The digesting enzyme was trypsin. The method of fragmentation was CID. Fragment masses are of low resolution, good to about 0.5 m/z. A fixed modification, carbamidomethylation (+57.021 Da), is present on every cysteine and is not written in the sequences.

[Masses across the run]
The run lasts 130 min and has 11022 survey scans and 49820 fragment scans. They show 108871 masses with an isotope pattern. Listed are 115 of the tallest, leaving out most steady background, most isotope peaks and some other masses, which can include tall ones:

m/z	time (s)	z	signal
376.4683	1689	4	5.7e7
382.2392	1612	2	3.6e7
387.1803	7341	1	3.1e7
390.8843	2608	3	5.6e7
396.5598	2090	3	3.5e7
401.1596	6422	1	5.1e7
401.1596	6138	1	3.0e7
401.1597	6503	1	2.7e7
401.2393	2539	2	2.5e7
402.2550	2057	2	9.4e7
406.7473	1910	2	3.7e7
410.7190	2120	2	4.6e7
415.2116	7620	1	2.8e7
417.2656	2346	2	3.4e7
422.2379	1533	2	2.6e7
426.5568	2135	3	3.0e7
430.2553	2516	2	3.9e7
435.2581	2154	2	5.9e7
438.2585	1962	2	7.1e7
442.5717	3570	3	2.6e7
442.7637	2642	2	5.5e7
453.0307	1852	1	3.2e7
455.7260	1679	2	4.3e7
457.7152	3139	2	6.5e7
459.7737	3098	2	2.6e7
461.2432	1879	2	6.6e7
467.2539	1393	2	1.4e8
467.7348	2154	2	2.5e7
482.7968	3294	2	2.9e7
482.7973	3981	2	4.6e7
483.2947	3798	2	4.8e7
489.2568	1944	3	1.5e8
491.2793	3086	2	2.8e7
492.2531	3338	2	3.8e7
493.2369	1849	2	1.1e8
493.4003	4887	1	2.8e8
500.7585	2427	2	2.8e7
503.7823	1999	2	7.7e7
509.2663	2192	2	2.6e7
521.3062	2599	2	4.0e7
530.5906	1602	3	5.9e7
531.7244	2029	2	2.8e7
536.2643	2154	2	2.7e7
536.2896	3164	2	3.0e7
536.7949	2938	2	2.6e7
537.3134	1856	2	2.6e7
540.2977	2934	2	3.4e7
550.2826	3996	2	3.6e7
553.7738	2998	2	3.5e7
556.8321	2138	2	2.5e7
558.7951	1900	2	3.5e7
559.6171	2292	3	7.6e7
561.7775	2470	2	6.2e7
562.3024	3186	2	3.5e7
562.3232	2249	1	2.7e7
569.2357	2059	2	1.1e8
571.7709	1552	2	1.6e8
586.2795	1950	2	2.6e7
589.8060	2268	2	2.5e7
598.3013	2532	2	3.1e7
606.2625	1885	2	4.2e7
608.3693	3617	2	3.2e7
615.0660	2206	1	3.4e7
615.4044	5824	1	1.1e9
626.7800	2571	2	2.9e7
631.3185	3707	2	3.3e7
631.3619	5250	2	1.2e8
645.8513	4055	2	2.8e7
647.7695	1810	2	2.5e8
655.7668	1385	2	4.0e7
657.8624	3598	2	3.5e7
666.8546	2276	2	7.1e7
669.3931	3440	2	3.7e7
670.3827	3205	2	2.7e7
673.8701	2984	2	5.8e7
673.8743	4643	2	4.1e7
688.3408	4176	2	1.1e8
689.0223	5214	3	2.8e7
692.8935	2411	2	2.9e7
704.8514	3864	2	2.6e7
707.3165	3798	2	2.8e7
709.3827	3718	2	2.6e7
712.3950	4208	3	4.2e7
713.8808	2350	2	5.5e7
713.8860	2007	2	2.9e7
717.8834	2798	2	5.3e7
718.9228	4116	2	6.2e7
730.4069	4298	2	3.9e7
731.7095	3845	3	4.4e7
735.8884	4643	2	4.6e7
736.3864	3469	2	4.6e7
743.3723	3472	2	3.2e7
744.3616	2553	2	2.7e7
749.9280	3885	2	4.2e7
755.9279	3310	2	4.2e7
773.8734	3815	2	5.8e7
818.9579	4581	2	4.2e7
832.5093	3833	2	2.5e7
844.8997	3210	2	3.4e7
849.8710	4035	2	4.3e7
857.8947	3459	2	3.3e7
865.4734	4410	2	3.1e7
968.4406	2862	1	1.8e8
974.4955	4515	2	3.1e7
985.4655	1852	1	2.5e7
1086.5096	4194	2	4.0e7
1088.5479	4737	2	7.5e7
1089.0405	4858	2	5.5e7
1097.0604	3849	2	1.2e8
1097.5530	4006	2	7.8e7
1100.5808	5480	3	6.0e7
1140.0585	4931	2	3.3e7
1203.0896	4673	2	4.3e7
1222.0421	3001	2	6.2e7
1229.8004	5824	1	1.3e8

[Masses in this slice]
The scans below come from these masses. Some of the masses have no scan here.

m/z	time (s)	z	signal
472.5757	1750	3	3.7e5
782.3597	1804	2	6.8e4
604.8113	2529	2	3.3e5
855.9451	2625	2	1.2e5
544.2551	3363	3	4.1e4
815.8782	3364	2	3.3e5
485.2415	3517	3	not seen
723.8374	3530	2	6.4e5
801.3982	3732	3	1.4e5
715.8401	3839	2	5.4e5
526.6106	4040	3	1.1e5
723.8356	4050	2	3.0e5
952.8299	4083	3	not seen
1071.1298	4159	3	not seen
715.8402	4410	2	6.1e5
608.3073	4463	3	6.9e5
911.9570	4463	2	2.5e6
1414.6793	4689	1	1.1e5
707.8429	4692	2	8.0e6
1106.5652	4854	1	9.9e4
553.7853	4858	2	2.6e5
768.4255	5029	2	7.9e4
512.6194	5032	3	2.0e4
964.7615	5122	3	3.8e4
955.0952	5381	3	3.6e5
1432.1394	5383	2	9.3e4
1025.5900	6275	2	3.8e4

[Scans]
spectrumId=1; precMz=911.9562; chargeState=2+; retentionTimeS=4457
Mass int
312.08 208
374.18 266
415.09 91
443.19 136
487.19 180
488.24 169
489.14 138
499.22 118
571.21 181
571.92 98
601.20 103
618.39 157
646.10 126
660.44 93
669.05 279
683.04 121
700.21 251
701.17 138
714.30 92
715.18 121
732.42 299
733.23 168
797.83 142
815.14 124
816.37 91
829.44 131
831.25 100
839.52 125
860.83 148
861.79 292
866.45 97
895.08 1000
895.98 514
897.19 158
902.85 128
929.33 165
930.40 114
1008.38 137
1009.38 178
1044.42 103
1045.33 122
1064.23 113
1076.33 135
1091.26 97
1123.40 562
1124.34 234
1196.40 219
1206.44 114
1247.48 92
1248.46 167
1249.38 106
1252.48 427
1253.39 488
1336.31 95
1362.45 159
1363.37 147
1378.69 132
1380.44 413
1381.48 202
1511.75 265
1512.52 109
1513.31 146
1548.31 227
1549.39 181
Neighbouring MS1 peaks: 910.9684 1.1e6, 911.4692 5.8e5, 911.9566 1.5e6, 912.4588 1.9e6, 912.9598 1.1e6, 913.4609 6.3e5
Proposed sequence: TPLMQEDIYNMLVQK
Confidence: very high, 99%
Assigned peaks: 374.18 y3; 487.19 y4; 618.39 y5; 732.42 y6; 895.08 y7; 1008.38 y8; 1123.40 y9; 1252.48 y10; 1380.44 y11; 1511.75 y12; 312.08 b3; 443.19 b4; 571.21 b5; 700.21 b6; 815.14 b7; 1091.26 b9; 1336.31 b11; 601.20 y5-NH3; 714.30 y6-H2O; 715.18 y6-NH3; 683.04 b6-NH3; 415.09 a4; 902.85 precursor-H2O²⁺; 701.17 b6 13C; 733.23 y6 13C; 895.98 y7 13C; 1124.34 y9 13C; 1381.48 y11 13C

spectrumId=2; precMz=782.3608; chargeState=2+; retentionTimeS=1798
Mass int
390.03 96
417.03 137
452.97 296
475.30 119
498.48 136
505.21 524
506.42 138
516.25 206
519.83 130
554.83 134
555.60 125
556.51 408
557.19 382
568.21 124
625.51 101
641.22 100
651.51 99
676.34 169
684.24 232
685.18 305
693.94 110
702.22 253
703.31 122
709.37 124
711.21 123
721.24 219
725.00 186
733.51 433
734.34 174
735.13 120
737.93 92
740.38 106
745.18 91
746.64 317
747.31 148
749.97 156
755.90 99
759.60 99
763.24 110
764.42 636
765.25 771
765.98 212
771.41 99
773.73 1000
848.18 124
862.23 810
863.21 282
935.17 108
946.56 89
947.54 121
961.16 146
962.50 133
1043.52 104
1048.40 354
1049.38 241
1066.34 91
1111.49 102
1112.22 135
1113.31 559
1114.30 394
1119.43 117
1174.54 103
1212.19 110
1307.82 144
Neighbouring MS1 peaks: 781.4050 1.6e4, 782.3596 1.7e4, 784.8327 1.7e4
Proposed sequence: VTDEASVEEVDTNR
Confidence: very high, 99%
Assigned peaks: 390.03 y3; 505.21 y4; 862.23 y7; 1048.40 y9; 1119.43 y10; 516.25 b5; 702.22 b7; 1174.54 b11; 684.24 b7-H2O; 773.73 precursor-H2O²⁺; 703.31 b7 13C; 863.21 y7 13C; 1049.38 y9 13C

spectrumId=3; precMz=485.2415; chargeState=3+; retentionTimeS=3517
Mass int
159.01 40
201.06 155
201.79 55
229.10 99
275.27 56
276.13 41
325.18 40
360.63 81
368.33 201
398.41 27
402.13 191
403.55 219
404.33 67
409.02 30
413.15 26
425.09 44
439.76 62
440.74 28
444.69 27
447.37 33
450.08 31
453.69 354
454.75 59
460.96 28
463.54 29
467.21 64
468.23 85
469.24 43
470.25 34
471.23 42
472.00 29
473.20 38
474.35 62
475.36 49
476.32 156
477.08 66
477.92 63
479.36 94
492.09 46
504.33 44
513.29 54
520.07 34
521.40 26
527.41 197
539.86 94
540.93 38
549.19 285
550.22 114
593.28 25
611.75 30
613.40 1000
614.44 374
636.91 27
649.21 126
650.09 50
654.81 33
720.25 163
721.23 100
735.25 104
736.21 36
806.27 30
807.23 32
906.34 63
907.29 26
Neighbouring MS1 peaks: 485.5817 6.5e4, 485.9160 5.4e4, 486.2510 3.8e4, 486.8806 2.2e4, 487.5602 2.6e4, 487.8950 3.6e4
Proposed sequence: REDFVAWHHTR
Confidence: very high, 99%
Assigned peaks: 413.15 y3; 906.34 y7; 453.69 y7²⁺; 527.41 y8²⁺; 649.21 y10²⁺; 201.06 b3²⁺; 521.40 b8²⁺; 479.36 precursor-H2O³⁺; 159.01 imm(W); 907.29 y7 13C

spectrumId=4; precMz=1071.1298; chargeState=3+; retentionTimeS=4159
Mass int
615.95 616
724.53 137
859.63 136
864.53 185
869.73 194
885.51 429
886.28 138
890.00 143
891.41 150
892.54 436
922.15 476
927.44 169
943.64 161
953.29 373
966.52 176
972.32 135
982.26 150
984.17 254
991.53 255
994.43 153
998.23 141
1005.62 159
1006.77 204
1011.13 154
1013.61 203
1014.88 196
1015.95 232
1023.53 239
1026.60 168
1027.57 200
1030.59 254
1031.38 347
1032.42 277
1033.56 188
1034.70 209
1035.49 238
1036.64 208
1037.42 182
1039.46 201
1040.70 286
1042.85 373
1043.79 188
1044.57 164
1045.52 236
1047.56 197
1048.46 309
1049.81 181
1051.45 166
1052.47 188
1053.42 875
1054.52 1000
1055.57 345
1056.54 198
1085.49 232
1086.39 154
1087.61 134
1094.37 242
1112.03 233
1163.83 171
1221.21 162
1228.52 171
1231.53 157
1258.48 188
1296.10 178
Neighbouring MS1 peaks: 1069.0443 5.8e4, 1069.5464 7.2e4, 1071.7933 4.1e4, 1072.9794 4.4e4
Proposed sequence: no reliable match

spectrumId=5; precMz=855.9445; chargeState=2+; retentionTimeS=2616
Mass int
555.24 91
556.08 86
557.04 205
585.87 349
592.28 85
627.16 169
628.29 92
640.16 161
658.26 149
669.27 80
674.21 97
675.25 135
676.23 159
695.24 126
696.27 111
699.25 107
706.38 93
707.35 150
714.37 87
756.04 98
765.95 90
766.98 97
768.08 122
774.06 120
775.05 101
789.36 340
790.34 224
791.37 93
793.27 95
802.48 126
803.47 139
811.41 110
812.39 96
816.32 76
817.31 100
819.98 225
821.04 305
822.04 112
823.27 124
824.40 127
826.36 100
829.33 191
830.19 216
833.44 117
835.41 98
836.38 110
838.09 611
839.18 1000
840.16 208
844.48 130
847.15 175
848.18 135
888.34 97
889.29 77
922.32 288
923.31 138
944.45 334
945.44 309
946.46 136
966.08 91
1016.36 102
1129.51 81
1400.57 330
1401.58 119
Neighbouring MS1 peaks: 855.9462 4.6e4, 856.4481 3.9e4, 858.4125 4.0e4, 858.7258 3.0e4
Proposed sequence: AHLMEIQVN[Deamidated]GGTIAQK
Confidence: very low, 25%
Competing matches: AHLMEIQINGGTIADK (very low, 15%); AHLMEIQVNGGTIAQ[Deamidated]K (very low, 10%); other (low, 50%)
Assigned peaks for the leading candidate: 674.21 y7; 789.36 y8; 888.34 y9; 1016.36 y10; 1129.51 y11; 695.24 b6; 823.27 b7; 922.32 b8; 847.15 precursor-H2O²⁺; 790.34 y8 13C; 923.31 b8 13C

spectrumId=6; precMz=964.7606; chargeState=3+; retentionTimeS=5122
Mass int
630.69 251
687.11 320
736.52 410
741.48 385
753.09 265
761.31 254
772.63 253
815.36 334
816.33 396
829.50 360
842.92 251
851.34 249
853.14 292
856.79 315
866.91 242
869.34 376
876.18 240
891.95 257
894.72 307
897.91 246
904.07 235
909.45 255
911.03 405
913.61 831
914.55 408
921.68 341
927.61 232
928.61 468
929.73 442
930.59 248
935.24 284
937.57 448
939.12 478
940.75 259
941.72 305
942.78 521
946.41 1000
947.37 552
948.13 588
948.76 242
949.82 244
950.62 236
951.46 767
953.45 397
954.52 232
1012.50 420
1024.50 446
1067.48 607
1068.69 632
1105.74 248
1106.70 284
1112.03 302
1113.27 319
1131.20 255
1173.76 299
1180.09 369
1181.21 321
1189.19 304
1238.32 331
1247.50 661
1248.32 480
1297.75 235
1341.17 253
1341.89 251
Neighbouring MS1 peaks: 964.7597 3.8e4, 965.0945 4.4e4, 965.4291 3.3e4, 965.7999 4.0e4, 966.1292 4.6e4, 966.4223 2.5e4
Proposed sequence: DLSSLSCAQCLNTAIQNFQDFCSGR
Confidence: low, 60%
Competing matches: other (low, 40%)
Assigned peaks: 741.48 y6; 869.34 y7; 772.63 y13²⁺; 829.50 y14²⁺; 1189.19 y20²⁺; 761.31 b14²⁺; 939.12 b17²⁺; 1012.50 b18²⁺; 851.34 y7-H2O

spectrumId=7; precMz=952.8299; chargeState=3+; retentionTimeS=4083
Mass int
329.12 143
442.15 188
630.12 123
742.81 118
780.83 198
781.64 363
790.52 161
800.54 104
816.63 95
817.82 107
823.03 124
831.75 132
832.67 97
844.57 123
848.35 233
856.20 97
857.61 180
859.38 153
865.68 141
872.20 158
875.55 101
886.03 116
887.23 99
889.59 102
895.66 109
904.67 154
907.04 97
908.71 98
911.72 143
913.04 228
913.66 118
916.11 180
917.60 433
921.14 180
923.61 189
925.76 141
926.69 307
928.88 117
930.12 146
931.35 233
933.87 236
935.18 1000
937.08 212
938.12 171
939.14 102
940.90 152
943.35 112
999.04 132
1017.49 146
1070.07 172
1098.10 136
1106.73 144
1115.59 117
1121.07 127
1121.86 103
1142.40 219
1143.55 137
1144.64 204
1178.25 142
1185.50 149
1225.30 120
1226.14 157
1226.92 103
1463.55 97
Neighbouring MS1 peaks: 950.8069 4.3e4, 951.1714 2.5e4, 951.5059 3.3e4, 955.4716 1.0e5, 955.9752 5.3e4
Proposed sequence: unknown

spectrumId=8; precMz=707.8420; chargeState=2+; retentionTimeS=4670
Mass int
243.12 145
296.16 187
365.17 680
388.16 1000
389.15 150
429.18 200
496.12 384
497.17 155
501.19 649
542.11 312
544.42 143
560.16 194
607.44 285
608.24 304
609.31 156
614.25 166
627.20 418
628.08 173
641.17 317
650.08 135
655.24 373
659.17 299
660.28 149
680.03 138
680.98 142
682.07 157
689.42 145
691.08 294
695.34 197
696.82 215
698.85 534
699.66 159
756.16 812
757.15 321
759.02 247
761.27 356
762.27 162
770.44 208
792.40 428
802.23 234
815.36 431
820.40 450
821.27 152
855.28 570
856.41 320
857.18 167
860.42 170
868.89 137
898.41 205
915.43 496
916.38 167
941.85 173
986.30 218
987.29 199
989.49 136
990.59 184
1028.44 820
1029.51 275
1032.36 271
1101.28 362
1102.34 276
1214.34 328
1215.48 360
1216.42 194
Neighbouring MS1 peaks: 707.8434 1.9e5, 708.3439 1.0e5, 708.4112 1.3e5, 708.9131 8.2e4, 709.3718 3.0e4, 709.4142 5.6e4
Proposed sequence: VTIDMVEMMFAK
Confidence: very high, 99%
Assigned peaks: 365.17 y3; 496.12 y4; 627.20 y5; 756.16 y6; 855.28 y7; 986.30 y8; 1101.28 y9; 1214.34 y10; 429.18 b4; 560.16 b5; 659.17 b6; 296.16 b3-H2O; 542.11 b5-H2O; 641.17 b6-H2O; 1032.36 b9-H2O; 698.85 precursor-H2O²⁺; 497.17 y4 13C; 628.08 y5 13C; 660.28 b6 13C; 757.15 y6 13C; 856.41 y7 13C; 1102.34 y9 13C

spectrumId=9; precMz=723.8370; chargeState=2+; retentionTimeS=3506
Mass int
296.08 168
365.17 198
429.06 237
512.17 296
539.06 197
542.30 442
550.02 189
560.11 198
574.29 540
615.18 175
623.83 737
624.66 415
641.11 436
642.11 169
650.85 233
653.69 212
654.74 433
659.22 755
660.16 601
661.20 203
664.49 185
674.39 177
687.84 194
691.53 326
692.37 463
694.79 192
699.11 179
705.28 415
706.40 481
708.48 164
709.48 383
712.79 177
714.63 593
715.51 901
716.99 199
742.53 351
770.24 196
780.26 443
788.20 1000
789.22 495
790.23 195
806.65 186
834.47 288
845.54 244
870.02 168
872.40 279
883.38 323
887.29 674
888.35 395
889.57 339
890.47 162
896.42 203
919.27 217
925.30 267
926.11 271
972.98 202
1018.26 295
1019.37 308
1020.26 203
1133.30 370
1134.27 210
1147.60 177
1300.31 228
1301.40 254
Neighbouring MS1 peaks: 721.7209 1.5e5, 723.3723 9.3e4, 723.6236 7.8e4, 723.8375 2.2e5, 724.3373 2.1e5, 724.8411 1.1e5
Against scan 8, the neutral mass is about 31.99 Da heavier. Recurring here: scan 8's b4, b5 and y3. Shifted by that mass: that scan's y6 to 788.20, y7 to 887.29, y8 to 1018.26, y9 to 1133.30.
Proposed sequence: VTIDMVEM[Oxidation]M[Oxidation]FAK
Confidence: very high, 99%
Assigned peaks: 365.17 y3; 512.17 y4; 788.20 y6; 887.29 y7; 1018.26 y8; 1133.30 y9; 623.83 y10²⁺; 674.39 y11²⁺; 429.06 b4; 560.11 b5; 1300.31 b11; 296.08 b3-H2O; 659.22 y5 or b6; 770.24 b7-H2O or y6-H2O; 714.63 precursor-H2O²⁺; 789.22 y6 13C; 888.35 y7 13C; 1134.27 y9 13C

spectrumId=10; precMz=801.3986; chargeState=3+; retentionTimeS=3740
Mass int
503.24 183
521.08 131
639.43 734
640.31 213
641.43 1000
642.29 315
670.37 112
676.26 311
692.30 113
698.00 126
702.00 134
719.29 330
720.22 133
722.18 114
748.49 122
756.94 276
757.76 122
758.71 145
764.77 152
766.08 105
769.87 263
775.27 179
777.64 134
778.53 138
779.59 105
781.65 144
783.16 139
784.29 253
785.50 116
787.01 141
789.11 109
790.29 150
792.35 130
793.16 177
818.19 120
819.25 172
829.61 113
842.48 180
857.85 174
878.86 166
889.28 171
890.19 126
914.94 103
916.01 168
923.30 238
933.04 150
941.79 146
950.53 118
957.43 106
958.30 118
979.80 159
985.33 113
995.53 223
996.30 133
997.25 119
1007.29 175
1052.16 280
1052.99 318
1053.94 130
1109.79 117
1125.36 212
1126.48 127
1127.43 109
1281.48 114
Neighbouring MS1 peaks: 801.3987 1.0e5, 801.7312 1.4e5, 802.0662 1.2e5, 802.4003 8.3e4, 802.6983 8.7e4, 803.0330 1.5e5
Proposed sequence: WLLENHGFQPQYAVSELNEK
Confidence: low, 50%
Competing matches: WLIENHGFQPQYAVSELNEK (low, 50%)
The sequence fits with Ile and with Leu.
Assigned peaks for the leading candidate: 503.24 y4; 719.29 y6; 818.19 y7; 889.28 y8; 639.43 y11²⁺; 995.53 y17²⁺; 793.16 b6; 1125.36 b9; 676.26 b11²⁺; 842.48 b14²⁺; 950.53 b16²⁺; 775.27 b6-H2O; 1052.16 y18²⁺ or y9; 720.22 y6 13C; 1126.48 b9 13C

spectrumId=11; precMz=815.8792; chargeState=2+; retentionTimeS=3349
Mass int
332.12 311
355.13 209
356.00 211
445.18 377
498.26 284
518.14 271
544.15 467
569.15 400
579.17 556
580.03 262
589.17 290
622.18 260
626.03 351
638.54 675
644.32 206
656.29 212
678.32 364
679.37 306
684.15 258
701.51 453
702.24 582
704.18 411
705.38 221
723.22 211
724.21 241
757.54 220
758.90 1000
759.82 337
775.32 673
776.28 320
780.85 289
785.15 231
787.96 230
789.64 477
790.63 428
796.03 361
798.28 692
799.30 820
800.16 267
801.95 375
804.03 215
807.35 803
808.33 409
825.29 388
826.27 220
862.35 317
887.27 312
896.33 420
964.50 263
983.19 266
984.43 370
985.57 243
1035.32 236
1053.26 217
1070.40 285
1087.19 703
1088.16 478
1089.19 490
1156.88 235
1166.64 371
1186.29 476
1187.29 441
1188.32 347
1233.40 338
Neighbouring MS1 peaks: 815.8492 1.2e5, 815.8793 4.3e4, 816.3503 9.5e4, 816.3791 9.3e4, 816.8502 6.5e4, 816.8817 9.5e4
Proposed sequence: NPGEYSSAFVEQFR
Confidence: very high, 99%
Assigned peaks: 579.17 y4; 678.32 y5; 825.29 y6; 896.33 y7; 983.19 y8; 1070.40 y9; 1233.40 y10; 758.90 y13²⁺; 544.15 b5-NH3; 1035.32 b10-NH3; 580.03 y4 13C; 826.27 y6 13C

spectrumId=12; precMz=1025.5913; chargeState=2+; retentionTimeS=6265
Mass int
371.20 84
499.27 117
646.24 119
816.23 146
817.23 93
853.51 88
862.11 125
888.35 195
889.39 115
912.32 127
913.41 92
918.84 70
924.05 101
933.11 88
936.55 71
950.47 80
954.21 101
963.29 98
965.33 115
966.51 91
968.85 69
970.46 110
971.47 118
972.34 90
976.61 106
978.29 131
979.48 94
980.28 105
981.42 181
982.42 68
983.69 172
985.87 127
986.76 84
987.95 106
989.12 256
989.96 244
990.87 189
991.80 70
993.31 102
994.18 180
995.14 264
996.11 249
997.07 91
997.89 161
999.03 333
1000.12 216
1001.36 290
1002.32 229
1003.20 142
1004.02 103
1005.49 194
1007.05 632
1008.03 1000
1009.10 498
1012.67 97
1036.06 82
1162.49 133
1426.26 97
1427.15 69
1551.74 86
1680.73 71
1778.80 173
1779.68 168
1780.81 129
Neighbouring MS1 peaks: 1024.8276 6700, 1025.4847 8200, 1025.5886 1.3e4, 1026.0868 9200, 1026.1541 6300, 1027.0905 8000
Proposed sequence: DLVPIVADLLINQFGAVPR
Confidence: low, 60%
Competing matches: DLVPVVAEILINQFGAVPR (very low, 10%); other (very low, 30%)
More than one sequence is compatible with the scan.
Assigned peaks for the leading candidate: 371.20 y3; 499.27 y5; 646.24 y6; 888.35 y8; 1001.36 y9; 862.11 y16²⁺; 936.55 b9; 1162.49 b11; 1551.74 b14; 1778.80 b17; 889.39 y8 13C; 1002.32 y9 13C; 1779.68 b17 13C

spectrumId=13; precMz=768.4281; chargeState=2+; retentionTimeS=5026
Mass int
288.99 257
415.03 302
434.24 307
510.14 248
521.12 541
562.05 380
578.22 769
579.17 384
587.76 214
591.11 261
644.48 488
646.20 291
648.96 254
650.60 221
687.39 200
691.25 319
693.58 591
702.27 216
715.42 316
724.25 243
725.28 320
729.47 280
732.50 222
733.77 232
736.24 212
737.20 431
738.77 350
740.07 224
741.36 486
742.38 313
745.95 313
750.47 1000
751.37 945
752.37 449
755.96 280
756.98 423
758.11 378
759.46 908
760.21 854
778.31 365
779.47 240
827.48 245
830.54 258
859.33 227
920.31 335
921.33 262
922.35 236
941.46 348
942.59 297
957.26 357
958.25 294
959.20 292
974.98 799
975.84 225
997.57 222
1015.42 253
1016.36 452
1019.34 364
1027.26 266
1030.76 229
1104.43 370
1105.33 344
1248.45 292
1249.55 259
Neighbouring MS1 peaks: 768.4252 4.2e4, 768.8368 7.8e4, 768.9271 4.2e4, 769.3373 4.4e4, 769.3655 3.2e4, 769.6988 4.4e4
Proposed sequence: EFLAALLSLGSSATR
Confidence: high, 90%
Assigned peaks: 434.24 y4; 521.12 y5; 578.22 y6; 691.25 y7; 778.31 y8; 1015.42 b10; 827.48 b8-H2O; 997.57 b10-H2O; 759.46 precursor-H2O²⁺; 579.17 y6 13C

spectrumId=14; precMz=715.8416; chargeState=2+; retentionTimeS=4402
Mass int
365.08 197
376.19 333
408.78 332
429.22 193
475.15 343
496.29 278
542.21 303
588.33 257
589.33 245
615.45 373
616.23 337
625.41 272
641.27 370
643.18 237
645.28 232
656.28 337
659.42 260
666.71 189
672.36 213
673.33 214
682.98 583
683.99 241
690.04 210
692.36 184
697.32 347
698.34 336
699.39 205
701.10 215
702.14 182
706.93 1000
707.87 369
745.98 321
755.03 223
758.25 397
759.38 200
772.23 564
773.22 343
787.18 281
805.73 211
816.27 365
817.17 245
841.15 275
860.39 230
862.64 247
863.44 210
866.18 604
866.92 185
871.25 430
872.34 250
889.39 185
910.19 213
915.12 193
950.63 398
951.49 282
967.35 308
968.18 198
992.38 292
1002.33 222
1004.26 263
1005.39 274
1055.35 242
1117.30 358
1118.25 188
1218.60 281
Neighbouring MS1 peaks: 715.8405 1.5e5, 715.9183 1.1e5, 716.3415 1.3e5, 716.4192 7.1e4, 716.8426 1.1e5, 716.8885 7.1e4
Relative to scan 9, the neutral mass is about 15.99 Da lighter. Shared peaks include scan 9's b4 and y3. Moved by the same mass: that scan's y4 to 496.29, y6 to 772.23, y7 to 871.25, y8 to 1002.33, y9 to 1117.30.
Proposed sequence: VTIDMVEM[Oxidation]MFAK
Confidence: high, 90%
Competing matches: VTIDMVEMM[Oxidation]FAK (very low, 10%)
The fragments leave the site open.
Assigned peaks for the leading candidate: 365.08 y3; 496.29 y4; 643.18 y5; 772.23 y6; 871.25 y7; 1002.33 y8; 1117.30 y9; 429.22 b4; 659.42 b6; 542.21 b5-H2O; 641.27 b6-H2O; 706.93 precursor-H2O²⁺; 773.22 y6 13C; 872.34 y7 13C; 1118.25 y9 13C

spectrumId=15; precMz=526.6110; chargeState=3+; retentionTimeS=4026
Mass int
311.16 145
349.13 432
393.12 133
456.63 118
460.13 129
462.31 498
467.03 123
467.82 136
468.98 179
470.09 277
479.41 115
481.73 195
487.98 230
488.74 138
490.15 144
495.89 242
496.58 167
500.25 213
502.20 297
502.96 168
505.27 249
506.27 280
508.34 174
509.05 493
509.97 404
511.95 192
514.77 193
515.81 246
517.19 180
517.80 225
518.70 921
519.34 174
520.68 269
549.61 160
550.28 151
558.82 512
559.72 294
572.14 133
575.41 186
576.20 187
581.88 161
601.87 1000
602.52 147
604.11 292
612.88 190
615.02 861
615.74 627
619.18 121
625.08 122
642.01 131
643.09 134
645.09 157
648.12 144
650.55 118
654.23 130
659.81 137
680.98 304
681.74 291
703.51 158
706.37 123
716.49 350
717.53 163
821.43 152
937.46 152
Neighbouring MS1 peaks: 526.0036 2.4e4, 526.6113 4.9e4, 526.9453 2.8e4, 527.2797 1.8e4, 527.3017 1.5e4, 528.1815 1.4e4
Proposed sequence: RGPFALDDMILMAK
Confidence: very high, 99%
Assigned peaks: 349.13 y3; 462.31 y4; 575.41 y5; 706.37 y6; 821.43 y7; 468.98 y8²⁺; 311.16 b3; 502.20 b9²⁺; 558.82 b10²⁺; 615.02 b11²⁺; 680.98 b12²⁺; 716.49 b13²⁺

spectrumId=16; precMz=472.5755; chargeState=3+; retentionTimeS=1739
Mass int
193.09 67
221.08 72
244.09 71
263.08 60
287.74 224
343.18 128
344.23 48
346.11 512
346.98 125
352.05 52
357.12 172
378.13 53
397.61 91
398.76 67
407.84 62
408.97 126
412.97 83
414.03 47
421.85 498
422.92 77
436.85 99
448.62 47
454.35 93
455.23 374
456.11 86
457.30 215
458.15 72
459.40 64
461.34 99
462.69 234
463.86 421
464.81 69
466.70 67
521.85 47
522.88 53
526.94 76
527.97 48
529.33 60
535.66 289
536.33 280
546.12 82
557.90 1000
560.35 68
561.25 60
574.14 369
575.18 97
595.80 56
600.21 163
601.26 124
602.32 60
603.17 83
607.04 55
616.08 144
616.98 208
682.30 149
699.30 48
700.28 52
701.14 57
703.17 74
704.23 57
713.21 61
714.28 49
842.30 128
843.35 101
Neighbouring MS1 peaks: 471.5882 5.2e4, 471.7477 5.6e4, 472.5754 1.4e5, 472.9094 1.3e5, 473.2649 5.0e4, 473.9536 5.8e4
Proposed sequence: KEDINIEVEGNR
Confidence: high, 95%
Assigned peaks: 346.11 y3; 574.14 y5; 287.74 y5²⁺; 703.17 y6; 352.05 y6²⁺; 408.97 y7²⁺; 600.21 b5; 713.21 b6; 357.12 b6²⁺; 842.30 b7; 421.85 b7²⁺; 535.66 b9²⁺; 575.18 y5 13C

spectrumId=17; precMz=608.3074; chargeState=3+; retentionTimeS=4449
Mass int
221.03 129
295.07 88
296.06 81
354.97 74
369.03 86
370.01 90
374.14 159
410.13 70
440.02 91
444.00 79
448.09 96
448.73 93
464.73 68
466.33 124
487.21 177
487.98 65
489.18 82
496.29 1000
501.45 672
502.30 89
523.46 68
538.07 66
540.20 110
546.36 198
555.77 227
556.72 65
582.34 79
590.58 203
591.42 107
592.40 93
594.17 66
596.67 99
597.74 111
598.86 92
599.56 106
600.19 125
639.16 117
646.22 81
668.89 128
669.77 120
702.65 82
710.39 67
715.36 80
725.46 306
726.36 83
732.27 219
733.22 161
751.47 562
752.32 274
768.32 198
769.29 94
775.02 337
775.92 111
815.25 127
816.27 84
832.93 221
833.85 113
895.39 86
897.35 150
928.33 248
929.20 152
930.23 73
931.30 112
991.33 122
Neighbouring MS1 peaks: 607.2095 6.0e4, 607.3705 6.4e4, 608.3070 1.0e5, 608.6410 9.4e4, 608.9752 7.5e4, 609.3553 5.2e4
The same neutral mass as scan 1, in a different charge state and at about the same time. The peaks in common include that scan's b7, y3, y4, y6 and y7.
Proposed sequence: TPLMQEDIYNMLVQK
Confidence: high, 90%
Assigned peaks: 374.14 y3; 487.21 y4; 732.27 y6; 895.39 y7; 448.09 y7²⁺; 815.25 b7; 928.33 b8; 464.73 b8²⁺; 546.36 b9²⁺; 668.89 b11²⁺; 725.46 b12²⁺; 775.02 b13²⁺; 594.17 b10-H2O²⁺; 816.27 b7 13C; 929.20 b8 13C

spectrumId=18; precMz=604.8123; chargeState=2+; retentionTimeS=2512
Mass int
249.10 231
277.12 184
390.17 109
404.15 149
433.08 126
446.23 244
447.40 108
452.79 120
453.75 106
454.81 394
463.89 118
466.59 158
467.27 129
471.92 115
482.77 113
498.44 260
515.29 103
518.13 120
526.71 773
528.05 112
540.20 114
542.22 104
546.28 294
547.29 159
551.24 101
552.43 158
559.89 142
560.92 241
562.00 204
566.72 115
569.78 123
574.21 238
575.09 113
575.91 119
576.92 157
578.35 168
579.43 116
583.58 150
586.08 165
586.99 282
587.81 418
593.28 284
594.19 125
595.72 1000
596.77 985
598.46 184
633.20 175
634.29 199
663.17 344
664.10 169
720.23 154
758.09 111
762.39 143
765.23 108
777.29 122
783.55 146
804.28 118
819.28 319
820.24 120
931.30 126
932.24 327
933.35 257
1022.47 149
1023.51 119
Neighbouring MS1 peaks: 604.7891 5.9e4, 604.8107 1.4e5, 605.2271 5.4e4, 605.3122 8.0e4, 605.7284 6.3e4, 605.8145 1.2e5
Proposed sequence: YLLGVTEEER
Confidence: very high, 98%
Assigned peaks: 433.08 y3; 663.17 y5; 762.39 y6; 819.28 y7; 932.24 y8; 277.12 b2; 390.17 b3; 546.28 b5; 249.10 a2; 595.72 precursor-H2O²⁺; 664.10 y5 13C; 820.24 y7 13C

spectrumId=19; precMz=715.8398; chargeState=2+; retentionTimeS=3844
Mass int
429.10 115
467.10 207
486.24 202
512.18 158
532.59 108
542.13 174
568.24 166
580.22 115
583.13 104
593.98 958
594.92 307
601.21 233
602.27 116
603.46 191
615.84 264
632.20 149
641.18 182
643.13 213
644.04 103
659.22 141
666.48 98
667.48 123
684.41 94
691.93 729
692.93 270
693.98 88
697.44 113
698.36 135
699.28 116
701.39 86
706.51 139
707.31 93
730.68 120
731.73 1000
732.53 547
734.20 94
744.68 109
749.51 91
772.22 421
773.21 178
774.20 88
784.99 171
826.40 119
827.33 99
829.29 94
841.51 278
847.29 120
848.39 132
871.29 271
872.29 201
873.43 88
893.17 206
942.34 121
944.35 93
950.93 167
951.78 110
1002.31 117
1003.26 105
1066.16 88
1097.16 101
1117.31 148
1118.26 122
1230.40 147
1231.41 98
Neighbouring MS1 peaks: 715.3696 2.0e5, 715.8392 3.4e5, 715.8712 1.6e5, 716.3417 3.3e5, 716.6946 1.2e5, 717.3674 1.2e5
Same precursor as scan 14, but 9 min earlier. A modification may sit on another residue here, which would move the fragments between the two sites. Recurring here: that scan's b4, b6, y5, y6, y7, y8 and y9.
Proposed sequence: VTIDMVEMM[Oxidation]FAK
Confidence: high, 85%
Competing matches: VTIDMVEM[Oxidation]MFAK (very low, 10%)
The fragments leave the site open.
Assigned peaks for the leading candidate: 512.18 y4; 643.13 y5; 772.22 y6; 871.29 y7; 1002.31 y8; 1117.31 y9; 1230.40 y10; 615.84 y10²⁺; 429.10 b4; 659.22 b6; 542.13 b5-H2O; 641.18 b6-H2O; 644.04 y5 13C; 773.21 y6 13C; 1118.26 y9 13C; 1231.41 y10 13C

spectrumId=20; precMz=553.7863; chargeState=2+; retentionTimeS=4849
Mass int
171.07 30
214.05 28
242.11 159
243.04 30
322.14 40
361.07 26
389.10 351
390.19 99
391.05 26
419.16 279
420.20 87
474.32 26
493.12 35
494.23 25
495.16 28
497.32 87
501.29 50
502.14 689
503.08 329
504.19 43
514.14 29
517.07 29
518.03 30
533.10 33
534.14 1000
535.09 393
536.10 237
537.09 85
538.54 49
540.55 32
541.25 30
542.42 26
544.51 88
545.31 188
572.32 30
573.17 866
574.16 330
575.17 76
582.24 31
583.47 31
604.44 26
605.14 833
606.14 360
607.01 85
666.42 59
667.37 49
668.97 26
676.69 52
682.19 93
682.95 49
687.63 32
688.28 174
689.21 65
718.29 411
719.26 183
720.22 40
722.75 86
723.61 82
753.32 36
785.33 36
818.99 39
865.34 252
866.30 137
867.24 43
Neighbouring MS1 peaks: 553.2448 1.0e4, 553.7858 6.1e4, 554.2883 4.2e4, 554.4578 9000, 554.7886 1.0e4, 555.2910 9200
Proposed sequence: [Acetyl]-AGAFLADPFR
Confidence: very high, 99%
Assigned peaks: 322.14 y2; 419.16 y3; 534.14 y4; 605.14 y5; 718.29 y6; 865.34 y7; 497.32 y9²⁺; 171.07 b2; 242.11 b3; 389.10 b4; 502.14 b5; 573.17 b6; 688.28 b7; 785.33 b8; 517.07 y4-NH3; 214.05 a3; 361.07 a4; 544.51 precursor-H2O²⁺; 390.19 b4 13C; 420.20 y3 13C; 535.09 y4 13C; 574.16 b6 13C; 606.14 y5 13C; 689.21 b7 13C; 719.26 y6 13C; 866.30 y7 13C

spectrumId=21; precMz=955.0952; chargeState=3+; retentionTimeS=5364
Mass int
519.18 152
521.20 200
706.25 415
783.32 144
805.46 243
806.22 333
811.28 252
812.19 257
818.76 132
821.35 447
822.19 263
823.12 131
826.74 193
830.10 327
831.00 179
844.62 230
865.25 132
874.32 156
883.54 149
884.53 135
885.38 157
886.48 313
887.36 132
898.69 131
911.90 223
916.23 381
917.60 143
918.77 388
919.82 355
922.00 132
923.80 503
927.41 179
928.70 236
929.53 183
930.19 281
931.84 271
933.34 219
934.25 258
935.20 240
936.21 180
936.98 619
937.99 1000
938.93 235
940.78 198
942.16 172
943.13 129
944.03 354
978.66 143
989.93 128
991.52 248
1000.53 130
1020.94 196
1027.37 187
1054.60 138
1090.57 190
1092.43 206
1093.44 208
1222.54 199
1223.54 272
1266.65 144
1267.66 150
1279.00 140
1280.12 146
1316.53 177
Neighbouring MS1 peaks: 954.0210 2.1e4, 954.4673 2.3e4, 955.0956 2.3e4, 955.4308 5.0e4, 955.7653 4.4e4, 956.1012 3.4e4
Proposed sequence: GFGFVTMASEAEMNDAISALDGQTMGGR
Confidence: high, 90%
Assigned peaks: 521.20 y5; 706.25 y7; 821.35 y8; 934.25 y9; 1092.43 y11; 818.76 y16²⁺; 883.54 y17²⁺; 918.77 y18²⁺; 811.28 b8; 1027.37 b10; 830.10 b16²⁺; 886.48 b17²⁺; 1222.54 b24²⁺; 1316.53 b26²⁺; 822.19 y8 13C

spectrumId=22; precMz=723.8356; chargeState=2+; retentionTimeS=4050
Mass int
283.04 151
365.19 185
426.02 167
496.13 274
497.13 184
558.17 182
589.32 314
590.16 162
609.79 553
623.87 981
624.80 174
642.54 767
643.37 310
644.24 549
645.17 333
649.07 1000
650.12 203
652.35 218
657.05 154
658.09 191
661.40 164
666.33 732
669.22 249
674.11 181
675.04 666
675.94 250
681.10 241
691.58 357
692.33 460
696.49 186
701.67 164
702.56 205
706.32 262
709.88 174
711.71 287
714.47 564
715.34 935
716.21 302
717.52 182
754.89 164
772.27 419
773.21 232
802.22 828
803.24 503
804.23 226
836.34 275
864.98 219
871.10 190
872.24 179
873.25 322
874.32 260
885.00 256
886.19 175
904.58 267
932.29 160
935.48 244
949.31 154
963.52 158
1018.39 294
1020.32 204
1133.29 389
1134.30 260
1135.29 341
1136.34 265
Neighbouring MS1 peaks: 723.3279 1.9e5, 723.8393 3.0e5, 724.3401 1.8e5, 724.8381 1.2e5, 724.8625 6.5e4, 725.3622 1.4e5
Same precursor as scan 9, but 9 min later. A modification may sit on another residue here, which would move the fragments between the two sites. Recurring here: that scan's y3, y8, y9 and y10²⁺.
Proposed sequence: VTIDM[Oxidation]VEMM[Oxidation]FAK
Confidence: low, 50%
Competing matches: VTIDM[Oxidation]VEM[Oxidation]MFAK (low, 50%)
The fragments leave the site open.
Assigned peaks for the leading candidate: 365.19 y3; 772.27 y6; 1018.39 y8; 1133.29 y9; 623.87 y10²⁺; 935.48 b8; 558.17 b5-H2O; 714.47 precursor-H2O²⁺; 773.21 y6 13C; 1134.30 y9 13C

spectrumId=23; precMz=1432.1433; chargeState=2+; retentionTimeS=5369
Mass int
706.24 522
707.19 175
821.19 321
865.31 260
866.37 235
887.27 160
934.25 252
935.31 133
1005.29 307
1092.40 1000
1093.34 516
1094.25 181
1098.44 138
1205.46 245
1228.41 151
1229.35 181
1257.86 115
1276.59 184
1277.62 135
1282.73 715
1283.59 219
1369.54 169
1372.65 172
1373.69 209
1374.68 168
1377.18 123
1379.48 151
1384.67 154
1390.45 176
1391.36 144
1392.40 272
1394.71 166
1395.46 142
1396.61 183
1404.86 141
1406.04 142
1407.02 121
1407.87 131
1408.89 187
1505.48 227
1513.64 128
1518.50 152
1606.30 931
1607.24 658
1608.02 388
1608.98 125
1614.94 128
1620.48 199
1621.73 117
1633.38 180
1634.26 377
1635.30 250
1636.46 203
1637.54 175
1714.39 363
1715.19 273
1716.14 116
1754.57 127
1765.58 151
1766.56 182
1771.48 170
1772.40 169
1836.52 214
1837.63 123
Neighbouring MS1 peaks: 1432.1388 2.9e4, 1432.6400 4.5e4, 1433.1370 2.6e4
Same neutral mass as scan 21, at another charge and at about the same time. Recurring here: scan 21's y7, y8, y9 and y11.
Proposed sequence: GFGFVTMASEAEMNDAISALDGQTMGGR
Confidence: high, 90%
Assigned peaks: 706.24 y7; 821.19 y8; 934.25 y9; 1005.29 y10; 1092.40 y11; 1205.46 y12; 1276.59 y13; 1505.48 y15; 1765.58 y17; 1836.52 y18; 1098.44 b11; 1771.48 b17; 1754.57 b17-NH3; 707.19 y7 13C; 935.31 y9 13C; 1093.34 y11 13C; 1277.62 y13 13C; 1766.56 y17 13C; 1772.40 b17 13C; 1837.63 y18 13C

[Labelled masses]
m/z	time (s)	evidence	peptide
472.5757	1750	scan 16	KEDINIEVEGNR
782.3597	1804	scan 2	VTDEASVEEVDTNR
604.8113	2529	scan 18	YLLGVTEEER
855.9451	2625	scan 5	AHLMEIQVN[Deamidated]GGTIAQK (only a guess)
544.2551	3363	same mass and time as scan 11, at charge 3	NPGEYSSAFVEQFR
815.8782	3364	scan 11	NPGEYSSAFVEQFR
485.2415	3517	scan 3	REDFVAWHHTR
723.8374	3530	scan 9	VTIDMVEM[Oxidation]M[Oxidation]FAK
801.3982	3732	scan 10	WLLENHGFQPQYAVSELNEK (I or L uncertain)
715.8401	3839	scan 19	VTIDMVEMM[Oxidation]FAK (site uncertain)
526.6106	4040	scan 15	RGPFALDDMILMAK
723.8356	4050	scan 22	VTIDM[Oxidation]VEMM[Oxidation]FAK (site uncertain)
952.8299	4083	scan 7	unknown
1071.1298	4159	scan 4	unknown
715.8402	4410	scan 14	VTIDMVEM[Oxidation]MFAK (site uncertain)
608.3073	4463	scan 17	TPLMQEDIYNMLVQK
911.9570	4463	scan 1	TPLMQEDIYNMLVQK
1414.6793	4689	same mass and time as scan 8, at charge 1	VTIDMVEMMFAK
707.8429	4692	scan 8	VTIDMVEMMFAK
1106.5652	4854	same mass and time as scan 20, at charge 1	[Acetyl]-AGAFLADPFR
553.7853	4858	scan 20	[Acetyl]-AGAFLADPFR
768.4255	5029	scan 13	EFLAALLSLGSSATR
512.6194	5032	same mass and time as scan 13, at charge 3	EFLAALLSLGSSATR
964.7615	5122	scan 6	DLSSLSCAQCLNTAIQNFQDFCSGR (uncertain)
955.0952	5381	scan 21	GFGFVTMASEAEMNDAISALDGQTMGGR
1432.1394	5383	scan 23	GFGFVTMASEAEMNDAISALDGQTMGGR
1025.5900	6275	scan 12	DLVPIVADLLINQFGAVPR (uncertain)